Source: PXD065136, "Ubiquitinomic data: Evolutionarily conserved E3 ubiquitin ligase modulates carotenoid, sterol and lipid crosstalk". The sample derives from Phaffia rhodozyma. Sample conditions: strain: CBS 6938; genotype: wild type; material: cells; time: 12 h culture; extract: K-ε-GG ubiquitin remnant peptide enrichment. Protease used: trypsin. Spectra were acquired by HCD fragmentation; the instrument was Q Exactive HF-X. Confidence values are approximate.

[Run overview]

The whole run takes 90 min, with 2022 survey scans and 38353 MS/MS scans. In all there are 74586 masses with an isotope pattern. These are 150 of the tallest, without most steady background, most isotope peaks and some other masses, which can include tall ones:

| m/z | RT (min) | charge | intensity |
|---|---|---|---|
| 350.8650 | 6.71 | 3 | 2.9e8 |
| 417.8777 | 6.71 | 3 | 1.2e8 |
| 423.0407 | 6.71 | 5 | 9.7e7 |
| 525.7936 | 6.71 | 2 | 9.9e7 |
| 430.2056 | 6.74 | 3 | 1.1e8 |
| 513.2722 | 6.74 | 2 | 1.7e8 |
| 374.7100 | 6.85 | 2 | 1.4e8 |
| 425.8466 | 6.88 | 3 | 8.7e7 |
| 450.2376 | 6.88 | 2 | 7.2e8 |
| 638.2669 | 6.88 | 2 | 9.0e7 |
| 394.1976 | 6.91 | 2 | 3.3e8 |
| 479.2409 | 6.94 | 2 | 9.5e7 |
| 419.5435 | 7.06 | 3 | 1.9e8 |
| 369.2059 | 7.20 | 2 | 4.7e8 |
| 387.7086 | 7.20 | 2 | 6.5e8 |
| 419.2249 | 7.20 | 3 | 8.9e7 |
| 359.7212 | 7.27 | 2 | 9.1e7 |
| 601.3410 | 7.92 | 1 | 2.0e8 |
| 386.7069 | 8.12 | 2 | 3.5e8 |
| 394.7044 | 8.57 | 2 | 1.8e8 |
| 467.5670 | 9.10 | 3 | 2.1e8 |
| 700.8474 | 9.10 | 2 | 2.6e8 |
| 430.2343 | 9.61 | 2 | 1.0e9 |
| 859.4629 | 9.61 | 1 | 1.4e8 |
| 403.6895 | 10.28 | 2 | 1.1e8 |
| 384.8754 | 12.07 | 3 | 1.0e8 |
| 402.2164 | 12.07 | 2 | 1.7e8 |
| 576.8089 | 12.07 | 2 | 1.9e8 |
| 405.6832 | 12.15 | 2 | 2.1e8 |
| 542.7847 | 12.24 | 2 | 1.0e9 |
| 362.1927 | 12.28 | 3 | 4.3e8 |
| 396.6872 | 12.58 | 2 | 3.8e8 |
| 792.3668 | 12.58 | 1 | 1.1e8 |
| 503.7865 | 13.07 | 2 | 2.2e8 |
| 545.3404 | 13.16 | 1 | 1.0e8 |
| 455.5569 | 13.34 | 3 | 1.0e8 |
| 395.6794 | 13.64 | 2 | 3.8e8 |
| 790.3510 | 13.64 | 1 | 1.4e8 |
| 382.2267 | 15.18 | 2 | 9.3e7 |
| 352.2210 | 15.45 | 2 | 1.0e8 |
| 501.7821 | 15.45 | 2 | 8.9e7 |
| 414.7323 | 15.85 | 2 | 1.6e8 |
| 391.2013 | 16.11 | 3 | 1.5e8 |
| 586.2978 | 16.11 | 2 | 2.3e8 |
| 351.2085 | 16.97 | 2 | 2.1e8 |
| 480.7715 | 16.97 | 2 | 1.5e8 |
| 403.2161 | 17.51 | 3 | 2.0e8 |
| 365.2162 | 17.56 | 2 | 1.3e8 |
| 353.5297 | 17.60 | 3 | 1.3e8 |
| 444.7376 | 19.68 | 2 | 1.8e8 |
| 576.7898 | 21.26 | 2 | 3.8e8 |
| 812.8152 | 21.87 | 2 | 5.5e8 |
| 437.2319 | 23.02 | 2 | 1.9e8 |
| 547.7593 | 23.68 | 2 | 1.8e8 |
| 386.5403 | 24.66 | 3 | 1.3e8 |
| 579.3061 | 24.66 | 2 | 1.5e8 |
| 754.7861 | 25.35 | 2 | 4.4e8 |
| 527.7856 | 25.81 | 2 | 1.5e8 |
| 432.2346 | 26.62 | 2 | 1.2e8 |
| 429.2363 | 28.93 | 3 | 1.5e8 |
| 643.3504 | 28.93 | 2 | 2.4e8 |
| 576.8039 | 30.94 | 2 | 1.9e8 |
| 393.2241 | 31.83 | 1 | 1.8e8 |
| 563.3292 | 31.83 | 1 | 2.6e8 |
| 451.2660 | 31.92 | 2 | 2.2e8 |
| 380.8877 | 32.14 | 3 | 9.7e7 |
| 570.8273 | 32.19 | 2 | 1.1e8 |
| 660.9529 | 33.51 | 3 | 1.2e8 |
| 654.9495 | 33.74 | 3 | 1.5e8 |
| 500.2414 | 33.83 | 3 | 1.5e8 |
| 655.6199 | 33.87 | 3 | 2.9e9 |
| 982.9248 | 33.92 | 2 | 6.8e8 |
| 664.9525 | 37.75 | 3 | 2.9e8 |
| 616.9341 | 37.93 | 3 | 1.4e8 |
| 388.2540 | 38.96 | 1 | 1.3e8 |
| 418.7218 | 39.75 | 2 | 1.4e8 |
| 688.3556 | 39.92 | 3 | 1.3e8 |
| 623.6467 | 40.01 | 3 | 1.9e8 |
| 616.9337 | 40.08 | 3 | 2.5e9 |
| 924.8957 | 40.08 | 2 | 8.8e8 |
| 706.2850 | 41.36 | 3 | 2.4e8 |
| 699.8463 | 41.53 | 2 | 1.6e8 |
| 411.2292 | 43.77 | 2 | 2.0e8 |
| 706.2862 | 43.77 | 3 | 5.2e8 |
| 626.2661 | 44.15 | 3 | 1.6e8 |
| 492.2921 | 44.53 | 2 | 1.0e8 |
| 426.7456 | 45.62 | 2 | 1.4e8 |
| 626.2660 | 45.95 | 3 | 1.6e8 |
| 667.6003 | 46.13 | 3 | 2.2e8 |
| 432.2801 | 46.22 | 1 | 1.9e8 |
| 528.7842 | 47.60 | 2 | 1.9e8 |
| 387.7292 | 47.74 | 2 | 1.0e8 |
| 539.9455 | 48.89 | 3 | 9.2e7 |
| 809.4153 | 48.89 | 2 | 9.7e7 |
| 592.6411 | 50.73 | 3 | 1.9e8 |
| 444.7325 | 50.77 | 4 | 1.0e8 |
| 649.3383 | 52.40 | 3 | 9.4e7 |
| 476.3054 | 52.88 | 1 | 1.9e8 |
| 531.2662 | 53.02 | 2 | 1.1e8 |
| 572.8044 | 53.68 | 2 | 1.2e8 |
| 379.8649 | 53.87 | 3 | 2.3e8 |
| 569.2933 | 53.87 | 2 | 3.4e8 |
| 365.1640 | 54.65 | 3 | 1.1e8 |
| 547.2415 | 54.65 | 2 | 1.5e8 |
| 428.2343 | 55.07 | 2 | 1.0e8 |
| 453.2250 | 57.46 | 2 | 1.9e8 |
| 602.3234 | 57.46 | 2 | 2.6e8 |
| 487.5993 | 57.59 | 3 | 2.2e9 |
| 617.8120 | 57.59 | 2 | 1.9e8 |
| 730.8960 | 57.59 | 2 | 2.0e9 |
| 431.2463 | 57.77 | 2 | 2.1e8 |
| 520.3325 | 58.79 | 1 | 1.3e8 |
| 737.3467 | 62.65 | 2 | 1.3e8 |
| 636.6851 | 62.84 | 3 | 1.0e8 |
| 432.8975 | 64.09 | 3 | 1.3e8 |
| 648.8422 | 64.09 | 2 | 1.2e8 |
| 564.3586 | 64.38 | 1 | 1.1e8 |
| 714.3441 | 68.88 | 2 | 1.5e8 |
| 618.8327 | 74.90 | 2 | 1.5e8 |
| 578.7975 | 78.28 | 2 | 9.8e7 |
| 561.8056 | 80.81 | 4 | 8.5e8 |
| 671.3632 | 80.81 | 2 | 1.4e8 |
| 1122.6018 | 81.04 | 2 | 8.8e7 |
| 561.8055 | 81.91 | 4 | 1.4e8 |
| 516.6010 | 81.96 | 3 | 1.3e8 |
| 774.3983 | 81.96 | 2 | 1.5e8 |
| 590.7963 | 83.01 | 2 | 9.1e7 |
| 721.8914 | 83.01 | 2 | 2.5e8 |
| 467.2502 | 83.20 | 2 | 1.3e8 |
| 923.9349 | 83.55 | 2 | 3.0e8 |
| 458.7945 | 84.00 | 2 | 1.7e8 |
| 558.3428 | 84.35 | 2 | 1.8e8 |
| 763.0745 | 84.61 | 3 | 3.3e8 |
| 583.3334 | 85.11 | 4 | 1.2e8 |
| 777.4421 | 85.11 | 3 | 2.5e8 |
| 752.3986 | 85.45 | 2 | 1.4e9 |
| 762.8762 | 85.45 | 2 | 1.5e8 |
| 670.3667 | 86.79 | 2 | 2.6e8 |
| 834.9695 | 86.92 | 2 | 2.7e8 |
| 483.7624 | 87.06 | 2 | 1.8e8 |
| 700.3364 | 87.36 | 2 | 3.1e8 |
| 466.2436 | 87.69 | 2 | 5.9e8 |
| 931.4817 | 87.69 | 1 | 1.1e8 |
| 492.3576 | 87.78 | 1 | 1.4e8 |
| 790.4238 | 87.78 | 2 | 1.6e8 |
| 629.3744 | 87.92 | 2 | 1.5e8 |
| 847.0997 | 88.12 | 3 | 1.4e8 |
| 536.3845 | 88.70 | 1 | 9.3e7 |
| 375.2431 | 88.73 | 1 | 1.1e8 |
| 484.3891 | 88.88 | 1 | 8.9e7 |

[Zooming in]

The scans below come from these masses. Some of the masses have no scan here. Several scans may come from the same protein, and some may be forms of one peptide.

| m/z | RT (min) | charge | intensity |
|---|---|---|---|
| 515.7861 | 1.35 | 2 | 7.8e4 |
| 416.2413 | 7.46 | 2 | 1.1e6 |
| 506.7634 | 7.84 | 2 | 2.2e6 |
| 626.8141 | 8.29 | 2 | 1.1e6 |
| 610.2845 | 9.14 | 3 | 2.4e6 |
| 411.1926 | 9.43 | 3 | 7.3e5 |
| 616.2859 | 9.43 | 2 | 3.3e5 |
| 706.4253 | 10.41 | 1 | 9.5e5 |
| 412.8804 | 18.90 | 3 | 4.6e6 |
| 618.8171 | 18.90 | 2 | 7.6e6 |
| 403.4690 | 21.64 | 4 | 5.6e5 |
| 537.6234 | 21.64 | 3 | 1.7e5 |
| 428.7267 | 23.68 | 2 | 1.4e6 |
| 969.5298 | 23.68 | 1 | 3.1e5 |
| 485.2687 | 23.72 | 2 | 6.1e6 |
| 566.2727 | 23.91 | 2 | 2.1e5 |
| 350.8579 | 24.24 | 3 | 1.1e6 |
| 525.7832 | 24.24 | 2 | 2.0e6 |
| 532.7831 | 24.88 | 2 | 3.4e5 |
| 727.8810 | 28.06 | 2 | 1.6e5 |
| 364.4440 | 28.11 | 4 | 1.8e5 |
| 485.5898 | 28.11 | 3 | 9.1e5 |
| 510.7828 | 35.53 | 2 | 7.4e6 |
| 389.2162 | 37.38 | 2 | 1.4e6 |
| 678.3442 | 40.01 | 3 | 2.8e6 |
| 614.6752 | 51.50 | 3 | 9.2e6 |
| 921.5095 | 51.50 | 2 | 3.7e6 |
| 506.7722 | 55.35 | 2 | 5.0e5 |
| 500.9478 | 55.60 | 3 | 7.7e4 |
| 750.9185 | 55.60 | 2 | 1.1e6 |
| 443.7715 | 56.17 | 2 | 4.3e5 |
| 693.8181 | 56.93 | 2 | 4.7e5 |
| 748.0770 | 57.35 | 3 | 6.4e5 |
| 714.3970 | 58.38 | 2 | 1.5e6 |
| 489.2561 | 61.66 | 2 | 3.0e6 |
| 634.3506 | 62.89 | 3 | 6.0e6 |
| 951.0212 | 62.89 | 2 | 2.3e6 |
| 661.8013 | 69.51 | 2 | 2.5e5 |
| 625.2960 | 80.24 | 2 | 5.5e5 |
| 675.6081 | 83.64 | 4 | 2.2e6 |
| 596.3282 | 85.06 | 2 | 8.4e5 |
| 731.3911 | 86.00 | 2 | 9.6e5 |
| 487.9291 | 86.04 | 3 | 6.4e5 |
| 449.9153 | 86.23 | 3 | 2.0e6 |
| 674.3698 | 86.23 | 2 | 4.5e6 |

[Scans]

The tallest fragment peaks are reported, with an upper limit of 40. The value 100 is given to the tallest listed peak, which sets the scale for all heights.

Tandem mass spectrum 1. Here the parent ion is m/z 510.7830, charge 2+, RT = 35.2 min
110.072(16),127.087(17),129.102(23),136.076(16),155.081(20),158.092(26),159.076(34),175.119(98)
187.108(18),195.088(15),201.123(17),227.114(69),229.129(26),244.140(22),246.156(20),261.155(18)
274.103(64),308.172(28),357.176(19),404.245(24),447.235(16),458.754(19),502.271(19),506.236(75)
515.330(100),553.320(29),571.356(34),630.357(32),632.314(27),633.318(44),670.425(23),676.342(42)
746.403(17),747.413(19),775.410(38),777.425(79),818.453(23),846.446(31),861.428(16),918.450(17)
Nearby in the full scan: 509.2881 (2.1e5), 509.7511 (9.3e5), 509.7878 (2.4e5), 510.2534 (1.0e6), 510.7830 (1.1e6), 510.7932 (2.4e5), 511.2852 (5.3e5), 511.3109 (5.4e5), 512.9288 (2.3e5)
Explained peaks: 175.119: y1 +R, 246.156: y2 +A, 515.330: y5 +GIV, 630.357: y6 +D, 777.425: y7 +F, 244.140: b2 +SR, 506.236: b4 +FD, 676.342: b6 +GI, 775.410: b7 +V, 846.446: b8 +A, 158.092: y1-NH3, 229.129: y2-NH3, 458.754: y8-NH3(2+), 227.114: b2-NH3, 747.413: a7, 818.453: a8, 502.271: precursor-NH3(2+)
Best match: SRFDGIVAR, confident, 99%

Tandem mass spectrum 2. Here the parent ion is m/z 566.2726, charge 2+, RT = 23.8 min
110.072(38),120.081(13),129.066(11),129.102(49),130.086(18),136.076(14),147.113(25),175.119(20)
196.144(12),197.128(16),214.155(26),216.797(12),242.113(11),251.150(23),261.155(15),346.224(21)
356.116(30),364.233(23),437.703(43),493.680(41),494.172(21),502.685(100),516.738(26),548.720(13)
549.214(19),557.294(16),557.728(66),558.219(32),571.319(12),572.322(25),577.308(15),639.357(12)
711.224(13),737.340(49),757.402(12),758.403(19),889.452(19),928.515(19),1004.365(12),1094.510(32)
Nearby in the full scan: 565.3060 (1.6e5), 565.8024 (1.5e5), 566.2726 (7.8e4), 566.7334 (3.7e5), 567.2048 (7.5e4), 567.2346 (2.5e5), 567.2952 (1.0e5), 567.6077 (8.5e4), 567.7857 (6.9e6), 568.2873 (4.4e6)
Explained peaks: none made
Best match: no reliable match

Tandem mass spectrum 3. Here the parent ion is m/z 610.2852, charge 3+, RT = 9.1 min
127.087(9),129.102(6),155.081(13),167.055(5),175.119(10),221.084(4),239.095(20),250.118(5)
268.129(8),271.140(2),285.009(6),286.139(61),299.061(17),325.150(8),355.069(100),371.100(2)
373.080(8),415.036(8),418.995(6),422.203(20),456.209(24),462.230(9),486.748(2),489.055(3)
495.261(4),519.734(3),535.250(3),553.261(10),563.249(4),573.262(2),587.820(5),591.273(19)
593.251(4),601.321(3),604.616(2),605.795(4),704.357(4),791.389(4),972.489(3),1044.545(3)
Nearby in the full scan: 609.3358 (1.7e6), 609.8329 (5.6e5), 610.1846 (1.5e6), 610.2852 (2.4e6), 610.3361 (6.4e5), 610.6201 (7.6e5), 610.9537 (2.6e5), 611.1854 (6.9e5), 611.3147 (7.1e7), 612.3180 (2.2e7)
Explained peaks: 175.119: y1 +R, 462.230: y4 +SAE, 591.273: y5 +E, 704.357: y6 +I, 791.389: y7 +S, 519.734: b8(2+), 563.249: b9(2+) +S, 573.262: y5-H2O, 604.616: precursor-NH3(3+)
Best match: AK[GG]NHKDDDSIESAER, possible, 45%; else AKNHK[GG]DDDSIESAER, possible, 45%

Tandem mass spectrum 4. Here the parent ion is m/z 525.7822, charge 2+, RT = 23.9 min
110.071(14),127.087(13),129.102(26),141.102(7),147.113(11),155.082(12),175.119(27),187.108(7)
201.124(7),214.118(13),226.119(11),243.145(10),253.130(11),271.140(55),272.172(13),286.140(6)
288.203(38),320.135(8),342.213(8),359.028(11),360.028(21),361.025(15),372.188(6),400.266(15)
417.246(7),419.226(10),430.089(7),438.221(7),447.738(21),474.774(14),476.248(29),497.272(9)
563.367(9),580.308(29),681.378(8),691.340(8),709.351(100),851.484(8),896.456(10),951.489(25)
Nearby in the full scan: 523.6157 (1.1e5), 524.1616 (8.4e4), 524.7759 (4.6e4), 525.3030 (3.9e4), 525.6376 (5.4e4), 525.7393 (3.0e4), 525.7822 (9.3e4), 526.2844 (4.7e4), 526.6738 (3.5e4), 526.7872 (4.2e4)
Explained peaks: 175.119: y1 +R, 288.203: y2 +L, 417.246: y3 +E, 580.308: y4 +Y, 709.351: y5 +E, 951.489: y6 +K[GG], 476.248: y6(2+), 342.213: b2 +VK[GG], 691.340: y5-H2O, 372.188: internal K[GG]E
Best match: VK[GG]EYELR, confident, 99%

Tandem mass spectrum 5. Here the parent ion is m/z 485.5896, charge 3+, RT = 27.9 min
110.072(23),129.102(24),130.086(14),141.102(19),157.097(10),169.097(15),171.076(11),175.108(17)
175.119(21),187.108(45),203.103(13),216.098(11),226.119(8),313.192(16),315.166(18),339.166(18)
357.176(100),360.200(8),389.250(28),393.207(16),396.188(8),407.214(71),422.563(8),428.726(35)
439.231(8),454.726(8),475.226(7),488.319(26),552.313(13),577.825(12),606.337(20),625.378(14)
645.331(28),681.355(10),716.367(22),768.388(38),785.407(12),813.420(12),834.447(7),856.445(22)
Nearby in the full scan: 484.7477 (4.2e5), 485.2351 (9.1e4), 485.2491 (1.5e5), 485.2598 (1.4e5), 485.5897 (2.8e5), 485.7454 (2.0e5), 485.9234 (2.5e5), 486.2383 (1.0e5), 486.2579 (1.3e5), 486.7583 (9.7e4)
Explained peaks: 175.119: y1 +R, 389.250: y3 +TI, 488.319: y4 +V, 625.378: y5 +H, 313.192: y5(2+), 785.407: y6 +C[Carbamidomethyl], 393.207: y6(2+), 856.445: y7 +A, 428.726: y7(2+), 606.337: y9(2+) +K[GG]I, 768.388: y6-NH3, 216.098: a2, 110.072: immonium H
Best match: NEK[GG]IAC[Carbamidomethyl]HVTIR, confident, 99%

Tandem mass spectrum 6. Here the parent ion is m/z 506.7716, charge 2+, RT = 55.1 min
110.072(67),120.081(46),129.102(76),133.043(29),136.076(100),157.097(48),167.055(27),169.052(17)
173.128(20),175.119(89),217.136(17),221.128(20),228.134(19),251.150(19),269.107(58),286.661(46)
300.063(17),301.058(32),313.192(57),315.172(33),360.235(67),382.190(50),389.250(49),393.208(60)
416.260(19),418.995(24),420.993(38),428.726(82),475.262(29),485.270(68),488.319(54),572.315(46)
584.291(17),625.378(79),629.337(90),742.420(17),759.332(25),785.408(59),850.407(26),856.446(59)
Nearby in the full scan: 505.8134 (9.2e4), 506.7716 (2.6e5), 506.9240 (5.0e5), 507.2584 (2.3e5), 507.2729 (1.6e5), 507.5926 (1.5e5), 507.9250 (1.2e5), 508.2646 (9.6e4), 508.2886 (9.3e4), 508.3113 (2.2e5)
Against scan 5, this peptide measures about 442.22 Da lighter. Recurring here: that scan's y3, y4, y5, y5(2+), y6, y6(2+), y7 and y7(2+).
Explained peaks: 175.119: y1 +R, 389.250: y3 +TI, 488.319: y4 +V, 625.378: y5 +H, 313.192: y5(2+), 785.408: y6 +C[Carbamidomethyl], 393.208: y6(2+), 856.446: y7 +A, 428.726: y7(2+), 157.097: b1 +[Carbamyl]-I, 228.134: b2 +A, 129.102: a1, 110.072: immonium H, 133.043: immonium C(cam)
Best match: [Carbamyl]-IAC[Carbamidomethyl]HVTIR, probable, 90%

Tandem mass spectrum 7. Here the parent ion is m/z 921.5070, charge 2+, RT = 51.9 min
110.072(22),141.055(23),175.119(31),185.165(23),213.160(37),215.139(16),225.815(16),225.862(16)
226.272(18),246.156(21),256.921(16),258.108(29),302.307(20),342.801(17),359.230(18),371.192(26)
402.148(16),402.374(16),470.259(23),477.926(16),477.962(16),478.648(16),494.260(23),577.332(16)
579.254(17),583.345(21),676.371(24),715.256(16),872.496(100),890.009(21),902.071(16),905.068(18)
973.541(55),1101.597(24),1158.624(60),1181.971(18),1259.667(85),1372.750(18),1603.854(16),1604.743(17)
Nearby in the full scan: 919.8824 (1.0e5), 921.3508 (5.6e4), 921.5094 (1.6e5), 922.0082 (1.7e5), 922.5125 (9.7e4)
Explained peaks: 175.119: y1 +R, 246.156: y2 +A, 676.371: y5 +TSK[GG], 872.496: y7 +PV, 973.541: y8 +T, 1101.597: y9 +Q, 1158.624: y10 +G, 1259.667: y11 +T, 1372.750: y12 +L, 213.160: b2 +VL, 470.259: b4 +EQ, 583.345: b5 +L, 185.165: a2, 215.139: internal LT, 258.108: internal EQ, 371.192: internal LEQ
Best match: VLEQLTGQTPVTSK[GG]AR, confident, 99%

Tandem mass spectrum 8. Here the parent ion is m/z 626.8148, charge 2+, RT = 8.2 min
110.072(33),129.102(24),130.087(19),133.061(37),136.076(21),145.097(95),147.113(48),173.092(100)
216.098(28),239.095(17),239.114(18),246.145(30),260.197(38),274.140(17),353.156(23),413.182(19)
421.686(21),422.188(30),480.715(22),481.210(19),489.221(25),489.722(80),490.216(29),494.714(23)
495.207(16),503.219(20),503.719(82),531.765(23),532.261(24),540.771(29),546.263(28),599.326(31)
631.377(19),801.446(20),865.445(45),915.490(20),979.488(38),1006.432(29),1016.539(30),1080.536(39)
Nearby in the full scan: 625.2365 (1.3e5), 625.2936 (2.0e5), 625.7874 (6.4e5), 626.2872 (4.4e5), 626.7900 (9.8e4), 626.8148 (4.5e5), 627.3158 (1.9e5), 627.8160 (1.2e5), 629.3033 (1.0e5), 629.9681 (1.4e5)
Explained peaks: 147.113: y1 +K, 260.197: y2 +L, 631.377: y4 +K[GG]E, 865.445: y6 +SM[Oxidation], 979.488: y7 +N, 1080.536: y8 +T, 540.771: y8(2+), 173.092: b2 +TA, 274.140: b3 +T, 129.102: y1-H2O, 130.087: y1-NH3, 801.446: y6-CH4SO, 915.490: y7-CH4SO, 1016.539: y8-CH4SO, 531.765: y8-H2O(2+), 532.261: y8-NH3(2+), 145.097: a2, 246.145: a3, 216.098: internal TN
Best match: TATNSM[Oxidation]K[GG]ELK, confident, 99%

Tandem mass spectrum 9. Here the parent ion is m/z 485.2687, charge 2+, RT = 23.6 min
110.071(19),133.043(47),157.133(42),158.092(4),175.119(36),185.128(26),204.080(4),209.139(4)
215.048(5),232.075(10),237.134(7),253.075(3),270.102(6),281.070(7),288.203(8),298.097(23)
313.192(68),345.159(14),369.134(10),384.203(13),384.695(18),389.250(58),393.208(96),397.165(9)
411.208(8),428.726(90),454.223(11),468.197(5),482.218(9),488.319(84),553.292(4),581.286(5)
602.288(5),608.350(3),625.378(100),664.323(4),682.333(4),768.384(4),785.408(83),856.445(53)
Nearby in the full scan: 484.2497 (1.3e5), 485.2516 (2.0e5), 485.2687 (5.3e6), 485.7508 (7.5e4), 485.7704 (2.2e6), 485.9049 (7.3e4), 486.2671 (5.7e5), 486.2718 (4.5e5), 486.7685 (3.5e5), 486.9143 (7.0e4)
Relative to scan 6, this peptide measures about 43.01 Da lighter. Recurring here: scan 6's y3, y4, y5, y5(2+), y6, y6(2+), y7 and y7(2+). Shifted by that mass: that scan's b2 to 185.128.
Explained peaks: 175.119: y1 +R, 288.203: y2 +I, 389.250: y3 +T, 488.319: y4 +V, 625.378: y5 +H, 313.192: y5(2+), 785.408: y6 +C[Carbamidomethyl], 393.208: y6(2+), 856.445: y7 +A, 428.726: y7(2+), 185.128: b2 +IA, 345.159: b3 +C[Carbamidomethyl], 482.218: b4 +H, 581.286: b5 +V, 682.333: b6 +T, 158.092: y1-NH3, 608.350: y5-NH3, 768.384: y6-NH3, 384.203: y6-H2O(2+), 384.695: y6-NH3(2+), 664.323: b6-H2O, 157.133: a2, 454.223: a4, 553.292: a5, 204.080: internal AC[Carbamidomethyl]-CO, 209.139: internal HV-CO, 232.075: internal AC[Carbamidomethyl], 237.134: internal HV, 270.102: internal C[Carbamidomethyl]H-CO, 298.097: internal C[Carbamidomethyl]H, 369.134: internal AC[Carbamidomethyl]H, 397.165: internal C[Carbamidomethyl]HV, 110.071: immonium H, 133.043: immonium C(cam)
Best match: IAC[Carbamidomethyl]HVTIR, confident, 99%

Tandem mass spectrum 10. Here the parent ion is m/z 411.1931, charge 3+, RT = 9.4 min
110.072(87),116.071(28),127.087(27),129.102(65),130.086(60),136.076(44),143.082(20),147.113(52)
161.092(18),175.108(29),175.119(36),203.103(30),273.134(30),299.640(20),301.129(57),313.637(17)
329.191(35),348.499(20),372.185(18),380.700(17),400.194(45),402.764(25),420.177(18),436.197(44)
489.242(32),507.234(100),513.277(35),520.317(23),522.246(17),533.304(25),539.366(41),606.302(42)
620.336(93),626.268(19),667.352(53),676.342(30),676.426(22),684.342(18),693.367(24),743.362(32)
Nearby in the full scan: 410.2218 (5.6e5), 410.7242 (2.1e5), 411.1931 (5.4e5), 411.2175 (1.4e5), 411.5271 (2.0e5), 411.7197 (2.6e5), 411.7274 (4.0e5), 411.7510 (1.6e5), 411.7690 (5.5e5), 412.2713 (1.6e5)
Explained peaks: 175.119: y1 +R, 436.197: y3 +C[Carbamidomethyl]T, 507.234: y4 +A, 606.302: y5 +V, 743.362: y6 +H, 372.185: y6(2+), 522.246: y8(2+) +HY, 348.499: y8(3+), 626.268: b5, 313.637: b5(2+), 161.092: a2, 110.072: immonium H, 136.076: immonium Y
Best match: STHYHVAC[Carbamidomethyl]TR, confident, 99%

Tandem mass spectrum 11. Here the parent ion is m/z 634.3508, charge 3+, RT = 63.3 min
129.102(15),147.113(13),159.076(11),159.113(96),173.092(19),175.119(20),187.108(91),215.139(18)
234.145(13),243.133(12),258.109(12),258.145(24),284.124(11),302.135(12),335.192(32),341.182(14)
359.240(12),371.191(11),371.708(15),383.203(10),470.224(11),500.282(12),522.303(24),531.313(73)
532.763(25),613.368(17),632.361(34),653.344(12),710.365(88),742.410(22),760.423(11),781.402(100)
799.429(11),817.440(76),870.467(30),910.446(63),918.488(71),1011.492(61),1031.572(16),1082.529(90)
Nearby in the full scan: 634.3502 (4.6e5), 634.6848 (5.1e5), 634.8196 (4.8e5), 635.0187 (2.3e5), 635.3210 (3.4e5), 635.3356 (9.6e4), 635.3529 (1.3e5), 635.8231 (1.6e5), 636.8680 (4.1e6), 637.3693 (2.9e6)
Explained peaks: 147.113: y1 +K, 234.145: y2 +S, 335.192: y3 +T, 531.313: y5 +PV, 632.361: y6 +T, 760.423: y7 +Q, 817.440: y8 +G, 918.488: y9 +T, 1031.572: y10 +L, 159.076: b2 +AS, 500.282: b4 +K[GG]V, 613.368: b5 +L, 742.410: b6 +E, 371.708: b6(2+), 870.467: b7 +Q, 129.102: y1-H2O, 799.429: y8-H2O, 383.203: b3-H2O, 371.191: internal LEQ
Best match: ASK[GG]VLEQLTGQTPVTSK, confident, 99%

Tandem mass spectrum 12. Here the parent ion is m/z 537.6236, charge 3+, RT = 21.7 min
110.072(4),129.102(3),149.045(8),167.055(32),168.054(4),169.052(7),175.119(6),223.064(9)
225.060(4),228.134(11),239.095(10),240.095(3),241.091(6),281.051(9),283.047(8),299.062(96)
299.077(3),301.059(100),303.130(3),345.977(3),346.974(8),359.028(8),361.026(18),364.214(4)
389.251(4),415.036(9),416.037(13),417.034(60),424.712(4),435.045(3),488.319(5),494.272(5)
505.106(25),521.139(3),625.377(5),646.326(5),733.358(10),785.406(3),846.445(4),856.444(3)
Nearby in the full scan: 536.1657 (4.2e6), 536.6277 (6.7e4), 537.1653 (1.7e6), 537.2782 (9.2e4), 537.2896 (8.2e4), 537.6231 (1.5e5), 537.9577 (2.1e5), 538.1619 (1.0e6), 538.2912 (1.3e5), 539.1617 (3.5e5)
Compared with scan 5, this peptide measures about 156.10 Da heavier. Recurring here: that scan's y1, y3, y4, y5, y6 and y7.
Explained peaks: 175.119: y1 +R, 389.251: y3 +TI, 488.319: y4 +V, 625.377: y5 +H, 785.406: y6 +C[Carbamidomethyl], 856.444: y7 +A, 110.072: immonium H
Best match: RNEK[GG]IAC[Carbamidomethyl]HVTIR, probable, 90%

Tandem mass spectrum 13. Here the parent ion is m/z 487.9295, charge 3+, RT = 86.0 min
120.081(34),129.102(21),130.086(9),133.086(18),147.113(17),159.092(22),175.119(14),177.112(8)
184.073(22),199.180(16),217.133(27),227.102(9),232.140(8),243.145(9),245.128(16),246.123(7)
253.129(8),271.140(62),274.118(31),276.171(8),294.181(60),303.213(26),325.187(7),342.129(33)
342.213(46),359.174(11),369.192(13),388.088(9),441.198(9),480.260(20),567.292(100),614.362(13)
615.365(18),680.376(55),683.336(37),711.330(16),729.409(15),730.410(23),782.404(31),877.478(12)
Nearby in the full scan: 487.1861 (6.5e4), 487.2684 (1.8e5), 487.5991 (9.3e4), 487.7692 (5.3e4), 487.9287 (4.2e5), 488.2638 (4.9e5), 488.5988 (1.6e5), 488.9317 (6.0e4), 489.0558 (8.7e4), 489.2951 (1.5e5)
Explained peaks: 147.113: y1 +K, 294.181: y2 +F, 480.260: y3 +W, 567.292: y4 +S, 680.376: y5 +I, 342.213: b2 +VK[GG], 683.336: b5 +PED, 782.404: b6 +V, 129.102: y1-H2O, 130.086: y1-NH3, 276.171: y2-H2O, 325.187: b2-NH3, 877.478: b7-H2O, 227.102: internal PE, 246.123: internal SW-CO, 274.118: internal SW, 342.129: internal PED, 441.198: internal PEDV, 120.081: immonium F, 159.092: immonium W
Best match: VK[GG]PEDVISWFK, confident, 99%

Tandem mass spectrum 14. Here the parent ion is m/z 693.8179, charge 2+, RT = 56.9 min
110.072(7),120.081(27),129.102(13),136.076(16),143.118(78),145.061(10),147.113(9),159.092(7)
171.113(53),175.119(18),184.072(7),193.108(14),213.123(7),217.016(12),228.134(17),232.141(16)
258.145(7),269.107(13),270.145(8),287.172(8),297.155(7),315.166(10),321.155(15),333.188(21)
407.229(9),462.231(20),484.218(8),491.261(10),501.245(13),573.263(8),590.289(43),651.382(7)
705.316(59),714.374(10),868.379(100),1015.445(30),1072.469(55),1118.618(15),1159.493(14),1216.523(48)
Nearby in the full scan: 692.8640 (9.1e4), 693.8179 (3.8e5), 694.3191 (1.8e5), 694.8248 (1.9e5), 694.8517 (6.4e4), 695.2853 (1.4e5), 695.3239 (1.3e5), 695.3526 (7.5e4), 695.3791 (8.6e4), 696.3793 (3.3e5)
Explained peaks: 175.119: y1 +R, 232.141: y2 +G, 333.188: y3 +T, 462.231: y4 +E, 590.289: y5 +Q, 705.316: y6 +D, 868.379: y7 +Y, 1015.445: y8 +F, 1072.469: y9 +G, 1159.493: y10 +S, 1216.523: y11 +G, 171.113: b2 +GL, 228.134: b3 +G, 315.166: b4 +S, 573.263: y5-NH3, 297.155: b4-H2O, 501.245: b6-H2O, 143.118: a2, 287.172: a4, 145.061: internal GS, 258.145: internal LGS, 120.081: immonium F, 136.076: immonium Y
Best match: GLGSGFYDQETGR, confident, 99%

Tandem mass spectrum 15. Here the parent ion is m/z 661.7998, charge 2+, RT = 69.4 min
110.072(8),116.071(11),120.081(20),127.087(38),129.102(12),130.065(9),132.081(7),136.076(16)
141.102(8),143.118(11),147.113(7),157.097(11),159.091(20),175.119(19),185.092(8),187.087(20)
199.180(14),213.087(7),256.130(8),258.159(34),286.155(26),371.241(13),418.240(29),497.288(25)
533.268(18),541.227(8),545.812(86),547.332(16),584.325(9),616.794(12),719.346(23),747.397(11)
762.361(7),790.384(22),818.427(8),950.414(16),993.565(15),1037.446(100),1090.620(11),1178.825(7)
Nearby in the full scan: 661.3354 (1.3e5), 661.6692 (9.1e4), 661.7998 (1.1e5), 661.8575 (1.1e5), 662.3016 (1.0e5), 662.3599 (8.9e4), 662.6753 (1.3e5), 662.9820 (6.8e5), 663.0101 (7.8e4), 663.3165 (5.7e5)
Explained peaks: 175.119: y1 +R, 418.240: y4 +GSV, 533.268: y5 +D, 719.346: y6 +W, 790.384: y7 +A, 950.414: y8 +C[Carbamidomethyl], 1037.446: y9 +S, 286.155: b2 +VW, 258.159: a2, 159.091: immonium W
Best match: VWSC[Carbamidomethyl]AWDGSVR, confident, 99%

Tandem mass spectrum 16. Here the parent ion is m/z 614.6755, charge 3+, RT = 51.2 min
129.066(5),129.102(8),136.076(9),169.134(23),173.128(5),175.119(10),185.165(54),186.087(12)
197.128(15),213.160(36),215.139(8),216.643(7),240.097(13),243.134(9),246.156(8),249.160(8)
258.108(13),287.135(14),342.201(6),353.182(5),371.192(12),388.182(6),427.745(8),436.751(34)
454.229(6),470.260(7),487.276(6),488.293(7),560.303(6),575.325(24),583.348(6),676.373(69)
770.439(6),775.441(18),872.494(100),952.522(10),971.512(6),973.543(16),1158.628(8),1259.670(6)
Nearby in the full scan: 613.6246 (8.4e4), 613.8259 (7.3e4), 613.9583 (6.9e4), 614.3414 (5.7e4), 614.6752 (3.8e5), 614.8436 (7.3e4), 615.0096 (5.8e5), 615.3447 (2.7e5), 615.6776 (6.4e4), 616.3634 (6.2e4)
Same neutral mass as scan 7, at another charge. Shared peaks include scan 7's b5, y1, y2, y5, y7, y8, y10 and y11.
Explained peaks: 175.119: y1 +R, 246.156: y2 +A, 488.293: y3 +K[GG], 575.325: y4 +S, 676.373: y5 +T, 775.441: y6 +V, 872.494: y7 +P, 436.751: y7(2+), 973.543: y8 +T, 487.276: y8(2+), 1158.628: y10 +GQ, 1259.670: y11 +T, 213.160: b2 +VL, 342.201: b3 +E, 470.260: b4 +Q, 583.348: b5 +L, 427.745: y7-H2O(2+), 185.165: a2, 169.134: internal PV-CO, 186.087: internal GQ, 197.128: internal PV, 215.139: internal LT, 240.097: internal EQ-H2O, 243.134: internal LE, 258.108: internal EQ, 287.135: internal TGQ, 353.182: internal LEQ-H2O, 371.192: internal LEQ, 388.182: internal TGQT
Best match: VLEQLTGQTPVTSK[GG]AR, confident, 99%

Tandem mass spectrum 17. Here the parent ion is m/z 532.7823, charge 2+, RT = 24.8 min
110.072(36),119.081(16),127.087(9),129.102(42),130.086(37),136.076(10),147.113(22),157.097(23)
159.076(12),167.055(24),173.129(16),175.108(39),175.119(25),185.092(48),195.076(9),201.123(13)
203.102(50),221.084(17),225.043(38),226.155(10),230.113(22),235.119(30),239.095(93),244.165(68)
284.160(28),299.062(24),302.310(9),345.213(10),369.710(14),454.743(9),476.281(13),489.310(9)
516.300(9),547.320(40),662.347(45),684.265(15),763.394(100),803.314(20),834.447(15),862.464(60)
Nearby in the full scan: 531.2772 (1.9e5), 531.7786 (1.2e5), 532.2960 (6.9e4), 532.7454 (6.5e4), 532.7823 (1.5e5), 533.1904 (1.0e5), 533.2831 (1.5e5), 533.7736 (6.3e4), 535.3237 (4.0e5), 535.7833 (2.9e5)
Explained peaks: 175.119: y1 +R, 476.281: y4 +TTV, 547.320: y5 +A, 662.347: y6 +D, 763.394: y7 +T, 862.464: y8 +V, 203.102: b2 +TT, 185.092: b2-H2O, 284.160: b3-H2O, 175.108: a2
Best match: TTVTDATTVR, confident, 98%

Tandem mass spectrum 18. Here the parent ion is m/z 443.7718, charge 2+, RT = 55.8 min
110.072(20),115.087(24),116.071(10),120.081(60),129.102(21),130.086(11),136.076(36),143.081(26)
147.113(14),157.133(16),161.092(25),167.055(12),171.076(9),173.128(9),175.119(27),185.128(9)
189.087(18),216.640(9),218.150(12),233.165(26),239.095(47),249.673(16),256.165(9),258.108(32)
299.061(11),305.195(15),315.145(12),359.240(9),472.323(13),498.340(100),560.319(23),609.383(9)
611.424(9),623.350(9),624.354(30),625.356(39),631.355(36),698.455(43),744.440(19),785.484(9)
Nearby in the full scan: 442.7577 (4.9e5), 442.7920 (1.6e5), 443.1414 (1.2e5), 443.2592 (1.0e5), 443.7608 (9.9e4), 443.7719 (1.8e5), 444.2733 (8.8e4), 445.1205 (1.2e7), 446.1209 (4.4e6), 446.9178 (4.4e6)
Explained peaks: 175.119: y1 +R, 498.340: y4 +PLI, 249.673: y4(2+), 611.424: y5 +I, 698.455: y6 +S, 785.484: y7 +S, 189.087: b2 +TS, 171.076: b2-H2O, 258.108: b3-H2O, 161.092: a2
Best match: TSSIPLIR, confident, 99%

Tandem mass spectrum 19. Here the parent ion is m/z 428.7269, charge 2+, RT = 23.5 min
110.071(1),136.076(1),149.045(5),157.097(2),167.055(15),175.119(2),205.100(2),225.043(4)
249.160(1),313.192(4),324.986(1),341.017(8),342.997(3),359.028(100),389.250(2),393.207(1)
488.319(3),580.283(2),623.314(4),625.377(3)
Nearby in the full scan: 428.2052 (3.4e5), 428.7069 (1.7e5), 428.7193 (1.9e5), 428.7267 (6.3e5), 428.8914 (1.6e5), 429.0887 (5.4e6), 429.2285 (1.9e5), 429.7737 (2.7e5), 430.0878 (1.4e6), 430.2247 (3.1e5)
Against scan 9, the neutral mass is about 113.08 Da lighter. Shared peaks include that scan's y1, y3, y4, y5, y5(2+) and y6(2+).
Explained peaks: 175.119: y1 +R, 389.250: y3 +TI, 488.319: y4 +V, 625.377: y5 +H, 313.192: y5(2+), 393.207: y6(2+) +C[Carbamidomethyl], 110.071: immonium H
Best match: AC[Carbamidomethyl]HVTIR, probable, 90%

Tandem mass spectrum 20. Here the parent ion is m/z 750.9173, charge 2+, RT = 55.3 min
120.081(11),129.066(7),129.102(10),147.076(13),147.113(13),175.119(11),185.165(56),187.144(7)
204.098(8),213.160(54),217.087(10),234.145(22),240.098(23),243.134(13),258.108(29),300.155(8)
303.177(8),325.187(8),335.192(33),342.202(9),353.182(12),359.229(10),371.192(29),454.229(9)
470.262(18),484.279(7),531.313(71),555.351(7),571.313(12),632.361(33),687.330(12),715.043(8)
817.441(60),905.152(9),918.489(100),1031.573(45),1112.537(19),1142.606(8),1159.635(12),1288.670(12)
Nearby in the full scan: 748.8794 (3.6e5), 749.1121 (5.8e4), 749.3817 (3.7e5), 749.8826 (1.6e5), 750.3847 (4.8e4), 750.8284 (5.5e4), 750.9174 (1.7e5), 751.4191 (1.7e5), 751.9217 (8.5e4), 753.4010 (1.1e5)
Compared with scan 7, this peptide measures about 341.18 Da lighter. The peaks in common include that scan's b2 and b4. Moved by the same mass: that scan's y5 to 335.192 (y3 here), y7 to 531.313 (y5 here), y8 to 632.361 (y6 here), y10 to 817.441 (y8 here), y11 to 918.489 (y9 here).
Explained peaks: 147.113: y1 +K, 234.145: y2 +S, 335.192: y3 +T, 531.313: y5 +PV, 632.361: y6 +T, 817.441: y8 +GQ, 918.489: y9 +T, 1031.573: y10 +L, 1159.635: y11 +Q, 1288.670: y12 +E, 213.160: b2 +VL, 342.202: b3 +E, 470.262: b4 +Q, 129.102: y1-H2O, 1142.606: y11-NH3, 571.313: y11-H2O(2+), 185.165: a2, 240.098: internal EQ-H2O, 243.134: internal LE, 258.108: internal EQ, 353.182: internal LEQ-H2O, 371.192: internal LEQ, 484.279: internal LEQL
Best match: VLEQLTGQTPVTSK, confident, 99%

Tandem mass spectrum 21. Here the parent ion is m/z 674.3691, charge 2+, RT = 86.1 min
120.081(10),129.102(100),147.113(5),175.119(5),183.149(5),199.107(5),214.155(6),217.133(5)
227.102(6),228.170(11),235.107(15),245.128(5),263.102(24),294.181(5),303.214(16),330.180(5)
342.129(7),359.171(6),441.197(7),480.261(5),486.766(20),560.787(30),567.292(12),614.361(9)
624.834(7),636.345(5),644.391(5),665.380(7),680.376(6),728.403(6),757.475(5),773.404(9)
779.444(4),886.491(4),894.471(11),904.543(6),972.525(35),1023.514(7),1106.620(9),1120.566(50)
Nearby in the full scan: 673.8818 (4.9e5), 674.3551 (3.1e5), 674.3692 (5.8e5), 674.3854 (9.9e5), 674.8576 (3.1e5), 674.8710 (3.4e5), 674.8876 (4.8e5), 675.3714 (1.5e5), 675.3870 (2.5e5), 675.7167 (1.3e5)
Against scan 13, this peptide measures about 114.04 Da lighter. The peaks in common include scan 13's y1, y2, y3, y4 and y5. Moved by the same mass: scan 13's b2 to 228.170.
Explained peaks: 147.113: y1 +K, 294.181: y2 +F, 480.261: y3 +W, 567.292: y4 +S, 680.376: y5 +I, 779.444: y6 +V, 894.471: y7 +D, 1023.514: y8 +E, 1120.566: y9 +P, 560.787: y9(2+), 624.834: y10(2+) +K, 228.170: b2 +VK, 129.102: y1-H2O, 342.129: internal PED, 441.197: internal PEDV, 120.081: immonium F
Best match: VKPEDVISWFK, confident, 99%
Apparently also in the isolation window: QLAMFLMLKPR, 2+, precursor 674.39. Ions: 175.119: y1, 644.391: y5, 757.475: y6, 904.543: y7, 1106.620: y9

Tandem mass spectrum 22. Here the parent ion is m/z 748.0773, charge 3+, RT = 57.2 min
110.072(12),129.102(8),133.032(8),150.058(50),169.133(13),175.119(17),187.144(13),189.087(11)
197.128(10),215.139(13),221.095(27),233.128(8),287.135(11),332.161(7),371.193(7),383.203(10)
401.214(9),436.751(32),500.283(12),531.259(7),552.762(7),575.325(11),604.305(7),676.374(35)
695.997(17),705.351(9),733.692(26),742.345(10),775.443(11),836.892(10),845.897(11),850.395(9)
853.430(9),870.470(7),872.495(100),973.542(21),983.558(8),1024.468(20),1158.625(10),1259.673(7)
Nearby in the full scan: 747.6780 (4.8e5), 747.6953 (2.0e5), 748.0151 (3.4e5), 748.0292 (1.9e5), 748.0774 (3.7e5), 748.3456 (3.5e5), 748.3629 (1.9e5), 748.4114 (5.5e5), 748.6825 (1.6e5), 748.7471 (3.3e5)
Compared with scan 11, this peptide measures about 341.18 Da heavier. Recurring here: scan 11's b4 and b7. Shifted by that mass: that scan's y2 to 575.325 (y4 here), y3 to 676.374 (y5 here), y5 to 872.495 (y7 here), y6 to 973.542 (y8 here), y8 to 1158.625 (y10 here).
Explained peaks: 175.119: y1 +R, 575.325: y4 +SK[GG]A, 676.374: y5 +T, 775.443: y6 +V, 872.495: y7 +P, 436.751: y7(2+), 973.542: y8 +T, 1158.625: y10 +GQ, 1259.673: y11 +T, 401.214: b3 +ASK[GG], 500.283: b4 +V, 870.470: b7 +LEQ, 983.558: b8 +L, 383.203: b3-H2O, 169.133: internal PV-CO, 187.144: internal LT-CO, 189.087: internal TS, 197.128: internal PV, 215.139: internal LT, 287.135: internal TGQ, 371.193: internal LEQ
Best match: ASK[GG]VLEQLTGQTPVTSK[GG]AR, probable, 90%

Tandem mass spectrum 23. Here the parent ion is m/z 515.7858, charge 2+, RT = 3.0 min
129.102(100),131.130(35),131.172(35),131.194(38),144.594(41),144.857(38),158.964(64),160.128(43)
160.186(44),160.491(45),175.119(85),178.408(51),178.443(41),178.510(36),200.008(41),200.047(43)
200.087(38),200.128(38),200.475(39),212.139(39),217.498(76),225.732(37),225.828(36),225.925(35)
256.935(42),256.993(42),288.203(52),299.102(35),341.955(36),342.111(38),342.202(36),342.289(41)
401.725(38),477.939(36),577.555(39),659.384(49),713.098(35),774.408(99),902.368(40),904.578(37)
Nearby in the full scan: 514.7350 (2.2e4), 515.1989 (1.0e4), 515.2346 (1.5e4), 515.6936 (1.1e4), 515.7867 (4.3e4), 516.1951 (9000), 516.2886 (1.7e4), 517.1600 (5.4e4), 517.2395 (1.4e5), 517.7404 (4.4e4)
Explained peaks: none made
Best match: unidentified

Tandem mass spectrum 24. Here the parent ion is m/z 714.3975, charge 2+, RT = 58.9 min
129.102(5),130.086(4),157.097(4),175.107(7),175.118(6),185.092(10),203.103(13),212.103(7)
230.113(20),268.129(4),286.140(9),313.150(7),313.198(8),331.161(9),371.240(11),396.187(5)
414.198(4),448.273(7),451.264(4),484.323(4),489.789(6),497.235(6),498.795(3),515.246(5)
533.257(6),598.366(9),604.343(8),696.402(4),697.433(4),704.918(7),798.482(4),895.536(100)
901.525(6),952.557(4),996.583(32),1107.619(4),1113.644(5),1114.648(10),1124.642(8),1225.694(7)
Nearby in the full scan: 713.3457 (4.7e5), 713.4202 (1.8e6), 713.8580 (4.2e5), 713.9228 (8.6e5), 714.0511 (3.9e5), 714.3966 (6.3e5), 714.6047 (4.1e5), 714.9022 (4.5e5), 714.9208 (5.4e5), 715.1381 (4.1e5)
Explained peaks: 175.118: y1 +R, 371.240: y3 +PV, 484.323: y4 +L, 598.366: y5 +N, 697.433: y6 +V, 798.482: y7 +T, 895.536: y8 +P, 448.273: y8(2+), 996.583: y9 +T, 498.795: y9(2+), 1124.642: y10 +Q, 1225.694: y11 +T, 203.103: b2 +TT, 533.257: b5 +TQT, 489.789: y9-H2O(2+), 1107.619: y10-NH3, 604.343: y11-H2O(2+), 185.092: b2-H2O, 286.140: b3-H2O, 414.198: b4-H2O, 515.246: b5-H2O, 175.107: a2, 212.103: internal TQ-H2O, 230.113: internal TQ, 313.150: internal TTQ-H2O, 331.161: internal TTQ
Best match: TTTQTPTVNLPVR, confident, 99%

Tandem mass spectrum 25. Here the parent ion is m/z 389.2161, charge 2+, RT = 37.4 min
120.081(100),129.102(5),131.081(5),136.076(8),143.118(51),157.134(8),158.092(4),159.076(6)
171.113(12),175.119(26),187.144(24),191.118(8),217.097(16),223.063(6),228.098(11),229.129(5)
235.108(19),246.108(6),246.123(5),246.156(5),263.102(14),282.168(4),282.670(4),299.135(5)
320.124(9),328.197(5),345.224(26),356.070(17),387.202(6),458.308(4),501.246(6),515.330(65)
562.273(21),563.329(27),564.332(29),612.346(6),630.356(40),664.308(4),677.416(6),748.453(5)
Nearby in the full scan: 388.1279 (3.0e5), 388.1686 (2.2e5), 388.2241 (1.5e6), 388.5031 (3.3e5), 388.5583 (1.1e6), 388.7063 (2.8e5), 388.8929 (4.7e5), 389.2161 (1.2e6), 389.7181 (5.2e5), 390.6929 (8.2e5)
Compared with scan 1, this peptide measures about 243.13 Da lighter. Recurring here: that scan's y1, y2, y5 and y6. Moved by the same mass: that scan's b4 to 263.102 (b2 here).
Explained peaks: 175.119: y1 +R, 246.156: y2 +A, 345.224: y3 +V, 458.308: y4 +I, 515.330: y5 +G, 630.356: y6 +D, 263.102: b2 +FD, 320.124: b3 +G, 158.092: y1-NH3, 229.129: y2-NH3, 328.197: y3-NH3, 612.346: y6-H2O, 235.108: a2, 143.118: internal GI-CO, 171.113: internal GI, 120.081: immonium F
Best match: FDGIVAR, confident, 99%

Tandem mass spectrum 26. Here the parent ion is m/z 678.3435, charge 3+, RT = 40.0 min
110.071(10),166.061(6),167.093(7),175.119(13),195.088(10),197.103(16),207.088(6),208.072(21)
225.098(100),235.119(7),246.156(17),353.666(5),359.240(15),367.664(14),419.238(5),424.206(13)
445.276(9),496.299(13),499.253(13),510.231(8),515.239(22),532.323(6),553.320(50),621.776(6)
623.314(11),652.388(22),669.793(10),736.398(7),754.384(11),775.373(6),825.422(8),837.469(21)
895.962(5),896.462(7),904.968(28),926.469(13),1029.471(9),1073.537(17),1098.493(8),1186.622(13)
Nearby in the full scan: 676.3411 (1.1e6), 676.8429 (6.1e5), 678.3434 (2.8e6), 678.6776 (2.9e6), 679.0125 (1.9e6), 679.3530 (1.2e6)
Explained peaks: 445.276: y4, 754.384: y7 +GHD, 825.422: y8 +A, 926.469: y9 +T, 1073.537: y10 +F, 1186.622: y11 +L, 904.968: y17(2+), 225.098: b2 +SH, 510.231: b5 +PTS, 367.664: b7(2+) +SH, 424.206: b8(2+) +L, 895.962: y17-H2O(2+), 896.462: y17-NH3(2+), 207.088: b2-H2O, 197.103: a2, 167.093: internal GH-CO, 195.088: internal GH, 235.119: internal HP, 623.314: internal PTSSHL, 110.071: immonium H
Best match: SHPTSSHLLFTAGHDGQIK, confident, 99%

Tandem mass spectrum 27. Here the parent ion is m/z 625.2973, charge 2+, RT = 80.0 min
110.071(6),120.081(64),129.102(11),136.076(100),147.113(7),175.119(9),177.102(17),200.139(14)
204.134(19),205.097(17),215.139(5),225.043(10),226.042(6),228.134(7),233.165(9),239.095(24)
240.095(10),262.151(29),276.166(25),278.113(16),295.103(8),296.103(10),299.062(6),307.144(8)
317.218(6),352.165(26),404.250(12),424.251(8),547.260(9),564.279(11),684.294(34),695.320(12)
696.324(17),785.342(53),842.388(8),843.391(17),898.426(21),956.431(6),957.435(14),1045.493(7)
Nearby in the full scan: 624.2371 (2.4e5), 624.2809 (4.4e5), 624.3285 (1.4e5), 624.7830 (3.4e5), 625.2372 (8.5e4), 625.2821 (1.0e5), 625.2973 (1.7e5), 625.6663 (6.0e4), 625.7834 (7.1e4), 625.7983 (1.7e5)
Explained peaks: 175.119: y1 +R, 262.151: y2 +S, 684.294: y6, 785.342: y7 +T, 898.426: y8 +L, 1045.493: y9 +F, 205.097: b2 +GF, 352.165: b3 +F, 177.102: a2, 215.139: internal LT, 120.081: immonium F, 136.076: immonium Y
Best match: GFFLTGSYDSR, confident, 99%
Apparently also in the isolation window: GAYNFMC[Carbamidomethyl]SLGK, 2+, precursor 624.28. Ions: 147.113: y1, 204.134: y2, 317.218: y3, 404.250: y4, 564.279: y5, 695.320: y6, 842.388: y7, 956.431: y8

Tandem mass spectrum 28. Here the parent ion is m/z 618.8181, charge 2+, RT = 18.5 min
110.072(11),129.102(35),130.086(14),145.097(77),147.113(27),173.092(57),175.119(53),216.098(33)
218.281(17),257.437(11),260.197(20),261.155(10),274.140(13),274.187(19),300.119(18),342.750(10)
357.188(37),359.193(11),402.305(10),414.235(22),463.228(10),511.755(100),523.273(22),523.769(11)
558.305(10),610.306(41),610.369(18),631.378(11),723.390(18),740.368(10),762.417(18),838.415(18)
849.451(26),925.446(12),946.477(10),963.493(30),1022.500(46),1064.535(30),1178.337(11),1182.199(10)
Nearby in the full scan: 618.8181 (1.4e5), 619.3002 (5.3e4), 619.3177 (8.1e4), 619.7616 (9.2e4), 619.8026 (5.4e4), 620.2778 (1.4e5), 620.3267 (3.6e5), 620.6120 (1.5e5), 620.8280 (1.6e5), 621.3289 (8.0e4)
Against scan 8, the neutral mass is about 15.99 Da lighter. Recurring here: scan 8's b2, b3, y1, y2 and y4. Moved by the same mass: that scan's y6 to 849.451, y7 to 963.493, y8 to 1064.535.
Explained peaks: 147.113: y1 +K, 260.197: y2 +L, 631.378: y4 +K[GG]E, 762.417: y5 +M, 849.451: y6 +S, 963.493: y7 +N, 1064.535: y8 +T, 173.092: b2 +TA, 274.140: b3 +T, 129.102: y1-H2O, 130.086: y1-NH3, 523.769: y8-H2O(2+), 145.097: a2, 610.306: precursor-NH3(2+)
Best match: TATNSMK[GG]ELK, confident, 99%

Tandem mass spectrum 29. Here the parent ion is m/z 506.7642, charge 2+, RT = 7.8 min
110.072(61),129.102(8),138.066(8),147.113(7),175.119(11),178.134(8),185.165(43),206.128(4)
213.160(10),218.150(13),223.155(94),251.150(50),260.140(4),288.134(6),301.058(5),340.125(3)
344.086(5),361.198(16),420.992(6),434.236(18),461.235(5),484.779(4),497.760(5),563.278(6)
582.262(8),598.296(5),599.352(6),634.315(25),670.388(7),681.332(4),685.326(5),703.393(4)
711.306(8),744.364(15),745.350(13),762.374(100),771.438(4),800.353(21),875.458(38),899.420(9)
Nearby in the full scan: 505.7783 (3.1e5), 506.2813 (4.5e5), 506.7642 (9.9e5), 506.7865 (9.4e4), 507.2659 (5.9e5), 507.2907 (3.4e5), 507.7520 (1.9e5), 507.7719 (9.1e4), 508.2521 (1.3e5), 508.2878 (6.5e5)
Explained peaks: 175.119: y1 +R, 434.236: y4 +TGT, 563.278: y5 +E, 634.315: y6 +A, 762.374: y7 +Q, 875.458: y8 +I, 251.150: b2 +HI, 744.364: y7-H2O, 745.350: y7-NH3, 361.198: b3-H2O, 223.155: a2, 497.760: precursor-H2O(2+), 110.072: immonium H
Best match: HIQAETGTR, confident, 99%

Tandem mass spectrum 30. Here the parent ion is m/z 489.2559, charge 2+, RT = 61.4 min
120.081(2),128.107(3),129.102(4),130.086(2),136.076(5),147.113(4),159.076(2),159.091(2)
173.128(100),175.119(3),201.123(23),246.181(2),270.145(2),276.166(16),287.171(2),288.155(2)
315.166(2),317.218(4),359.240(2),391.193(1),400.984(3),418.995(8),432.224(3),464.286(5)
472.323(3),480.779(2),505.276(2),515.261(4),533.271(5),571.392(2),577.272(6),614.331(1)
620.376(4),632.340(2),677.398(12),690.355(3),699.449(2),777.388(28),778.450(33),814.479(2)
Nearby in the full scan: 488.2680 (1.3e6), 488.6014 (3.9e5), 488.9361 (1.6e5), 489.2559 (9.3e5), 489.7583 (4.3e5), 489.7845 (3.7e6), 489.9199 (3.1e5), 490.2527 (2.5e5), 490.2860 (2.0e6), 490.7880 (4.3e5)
Explained peaks: 175.119: y1 +R, 276.166: y2 +T, 391.193: y3 +D, 577.272: y4 +W, 690.355: y5 +L, 777.388: y6 +S, 201.123: b2 +TV, 288.155: b3 +S, 270.145: b3-H2O, 173.128: a2, 159.091: immonium W
Best match: TVSLWDTR, confident, 99%

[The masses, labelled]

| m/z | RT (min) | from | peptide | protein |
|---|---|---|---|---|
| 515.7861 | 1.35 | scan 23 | no label | - |
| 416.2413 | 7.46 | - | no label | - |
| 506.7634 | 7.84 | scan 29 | HIQAETGTR | Predicted RNA-binding protein, contains KH domains (A0A0F7SUE3) |
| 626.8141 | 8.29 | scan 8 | TATNSM[Oxidation]K[GG]ELK | 60s ribosomal protein l11 (A0A0F7SPJ2) |
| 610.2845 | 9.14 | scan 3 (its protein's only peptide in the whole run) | AK[GG]NHKDDDSIESAER (site uncertain) | Zip-like iron-zinc transporter (A0A0F7SXS4) (rests on one peptide) |
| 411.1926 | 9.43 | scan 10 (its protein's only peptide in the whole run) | STHYHVAC[Carbamidomethyl]TR | DNA primase large subunit (A0A0F7SQY2) (rests on one peptide) |
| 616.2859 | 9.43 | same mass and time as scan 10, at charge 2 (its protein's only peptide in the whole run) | STHYHVAC[Carbamidomethyl]TR | DNA primase large subunit (A0A0F7SQY2) (rests on one peptide) |
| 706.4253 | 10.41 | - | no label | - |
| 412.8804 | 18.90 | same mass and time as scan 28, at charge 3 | TATNSMK[GG]ELK | 60s ribosomal protein l11 (A0A0F7SPJ2) |
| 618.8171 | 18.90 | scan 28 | TATNSMK[GG]ELK | 60s ribosomal protein l11 (A0A0F7SPJ2) |
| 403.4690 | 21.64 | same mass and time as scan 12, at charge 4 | RNEK[GG]IAC[Carbamidomethyl]HVTIR | 60s ribosomal protein l11 (A0A0F7SPJ2) |
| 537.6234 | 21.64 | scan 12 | RNEK[GG]IAC[Carbamidomethyl]HVTIR | 60s ribosomal protein l11 (A0A0F7SPJ2) |
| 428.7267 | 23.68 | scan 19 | AC[Carbamidomethyl]HVTIR | 60s ribosomal protein l11 (A0A0F7SPJ2) |
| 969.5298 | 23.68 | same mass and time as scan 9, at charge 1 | IAC[Carbamidomethyl]HVTIR | 60s ribosomal protein l11 (A0A0F7SPJ2) |
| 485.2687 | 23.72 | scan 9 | IAC[Carbamidomethyl]HVTIR | 60s ribosomal protein l11 (A0A0F7SPJ2) |
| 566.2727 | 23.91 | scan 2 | no label | - |
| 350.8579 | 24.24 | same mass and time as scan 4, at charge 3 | VK[GG]EYELR | 60s ribosomal protein l11 (A0A0F7SPJ2) |
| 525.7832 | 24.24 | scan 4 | VK[GG]EYELR | 60s ribosomal protein l11 (A0A0F7SPJ2) |
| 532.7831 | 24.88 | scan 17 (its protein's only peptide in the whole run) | TTVTDATTVR | Kinesin-like protein (A0A0F7SFJ1) (rests on one peptide) |
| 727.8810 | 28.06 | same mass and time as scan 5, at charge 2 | NEK[GG]IAC[Carbamidomethyl]HVTIR | 60s ribosomal protein l11 (A0A0F7SPJ2) |
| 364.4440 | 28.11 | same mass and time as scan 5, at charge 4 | NEK[GG]IAC[Carbamidomethyl]HVTIR | 60s ribosomal protein l11 (A0A0F7SPJ2) |
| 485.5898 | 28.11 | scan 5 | NEK[GG]IAC[Carbamidomethyl]HVTIR | 60s ribosomal protein l11 (A0A0F7SPJ2) |
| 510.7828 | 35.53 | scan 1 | SRFDGIVAR | 60s ribosomal protein l11 (A0A0F7SPJ2) |
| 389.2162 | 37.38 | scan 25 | FDGIVAR | 60s ribosomal protein l11 (A0A0F7SPJ2) |
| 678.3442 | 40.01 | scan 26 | SHPTSSHLLFTAGHDGQIK | YTM1 |
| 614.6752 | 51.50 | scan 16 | VLEQLTGQTPVTSK[GG]AR | 60s ribosomal protein l11 (A0A0F7SPJ2) |
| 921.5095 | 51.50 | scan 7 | VLEQLTGQTPVTSK[GG]AR | 60s ribosomal protein l11 (A0A0F7SPJ2) |
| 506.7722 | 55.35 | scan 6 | [Carbamyl]-IAC[Carbamidomethyl]HVTIR | 60s ribosomal protein l11 (A0A0F7SPJ2) |
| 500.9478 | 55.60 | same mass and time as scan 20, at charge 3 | VLEQLTGQTPVTSK | 60s ribosomal protein l11 (A0A0F7SPJ2) |
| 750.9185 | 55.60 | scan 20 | VLEQLTGQTPVTSK | 60s ribosomal protein l11 (A0A0F7SPJ2) |
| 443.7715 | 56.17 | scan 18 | TSSIPLIR | YTM1 |
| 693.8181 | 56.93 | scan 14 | GLGSGFYDQETGR | Predicted RNA-binding protein, contains KH domains (A0A0F7SUE3) |
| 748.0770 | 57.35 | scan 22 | ASK[GG]VLEQLTGQTPVTSK[GG]AR | 60s ribosomal protein l11 (A0A0F7SPJ2) |
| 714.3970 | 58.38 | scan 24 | TTTQTPTVNLPVR | YTM1 |
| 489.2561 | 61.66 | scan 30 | TVSLWDTR | YTM1 |
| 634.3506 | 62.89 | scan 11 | ASK[GG]VLEQLTGQTPVTSK | 60s ribosomal protein l11 (A0A0F7SPJ2) |
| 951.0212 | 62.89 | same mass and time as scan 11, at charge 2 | ASK[GG]VLEQLTGQTPVTSK | 60s ribosomal protein l11 (A0A0F7SPJ2) |
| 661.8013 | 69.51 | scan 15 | VWSC[Carbamidomethyl]AWDGSVR | YTM1 |
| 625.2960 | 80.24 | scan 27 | GFFLTGSYDSR | YTM1 |
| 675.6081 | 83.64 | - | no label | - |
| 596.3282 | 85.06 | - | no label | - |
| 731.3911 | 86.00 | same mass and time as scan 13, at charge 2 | VK[GG]PEDVISWFK | 60s ribosomal protein l11 (A0A0F7SPJ2) |
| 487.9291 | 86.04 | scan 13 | VK[GG]PEDVISWFK | 60s ribosomal protein l11 (A0A0F7SPJ2) |
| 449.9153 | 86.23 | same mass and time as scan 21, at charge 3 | VKPEDVISWFK | 60s ribosomal protein l11 (A0A0F7SPJ2) |
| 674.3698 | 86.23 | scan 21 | VKPEDVISWFK | 60s ribosomal protein l11 (A0A0F7SPJ2) |

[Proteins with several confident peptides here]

- Scans 1, 4, 5, 6, 7, 8, 9, 11, 12, 13, 16, 19, 20, 21, 22, 25 and 28: 13 peptides of 60s ribosomal protein l11 (A0A0F7SPJ2, Phaffia rhodozyma). These scans cover residues 11-20, 40-58, 68-79, 93-99 and 161-180 of its 180 residues.
- Scans 14 and 29: 2 peptides of Predicted RNA-binding protein, contains KH domains (A0A0F7SUE3, Phaffia rhodozyma). These scans cover residues 232-240 and 245-257 of its 456 residues.
- Scans 15, 18, 24, 26, 27 and 30: 6 peptides of Ribosome biogenesis protein YTM1 (YTM1, A0A0F7SKC8, Phaffia rhodozyma). These scans cover residues 2-14, 120-130, 333-343, 385-392 and 407-433 of its 487 residues.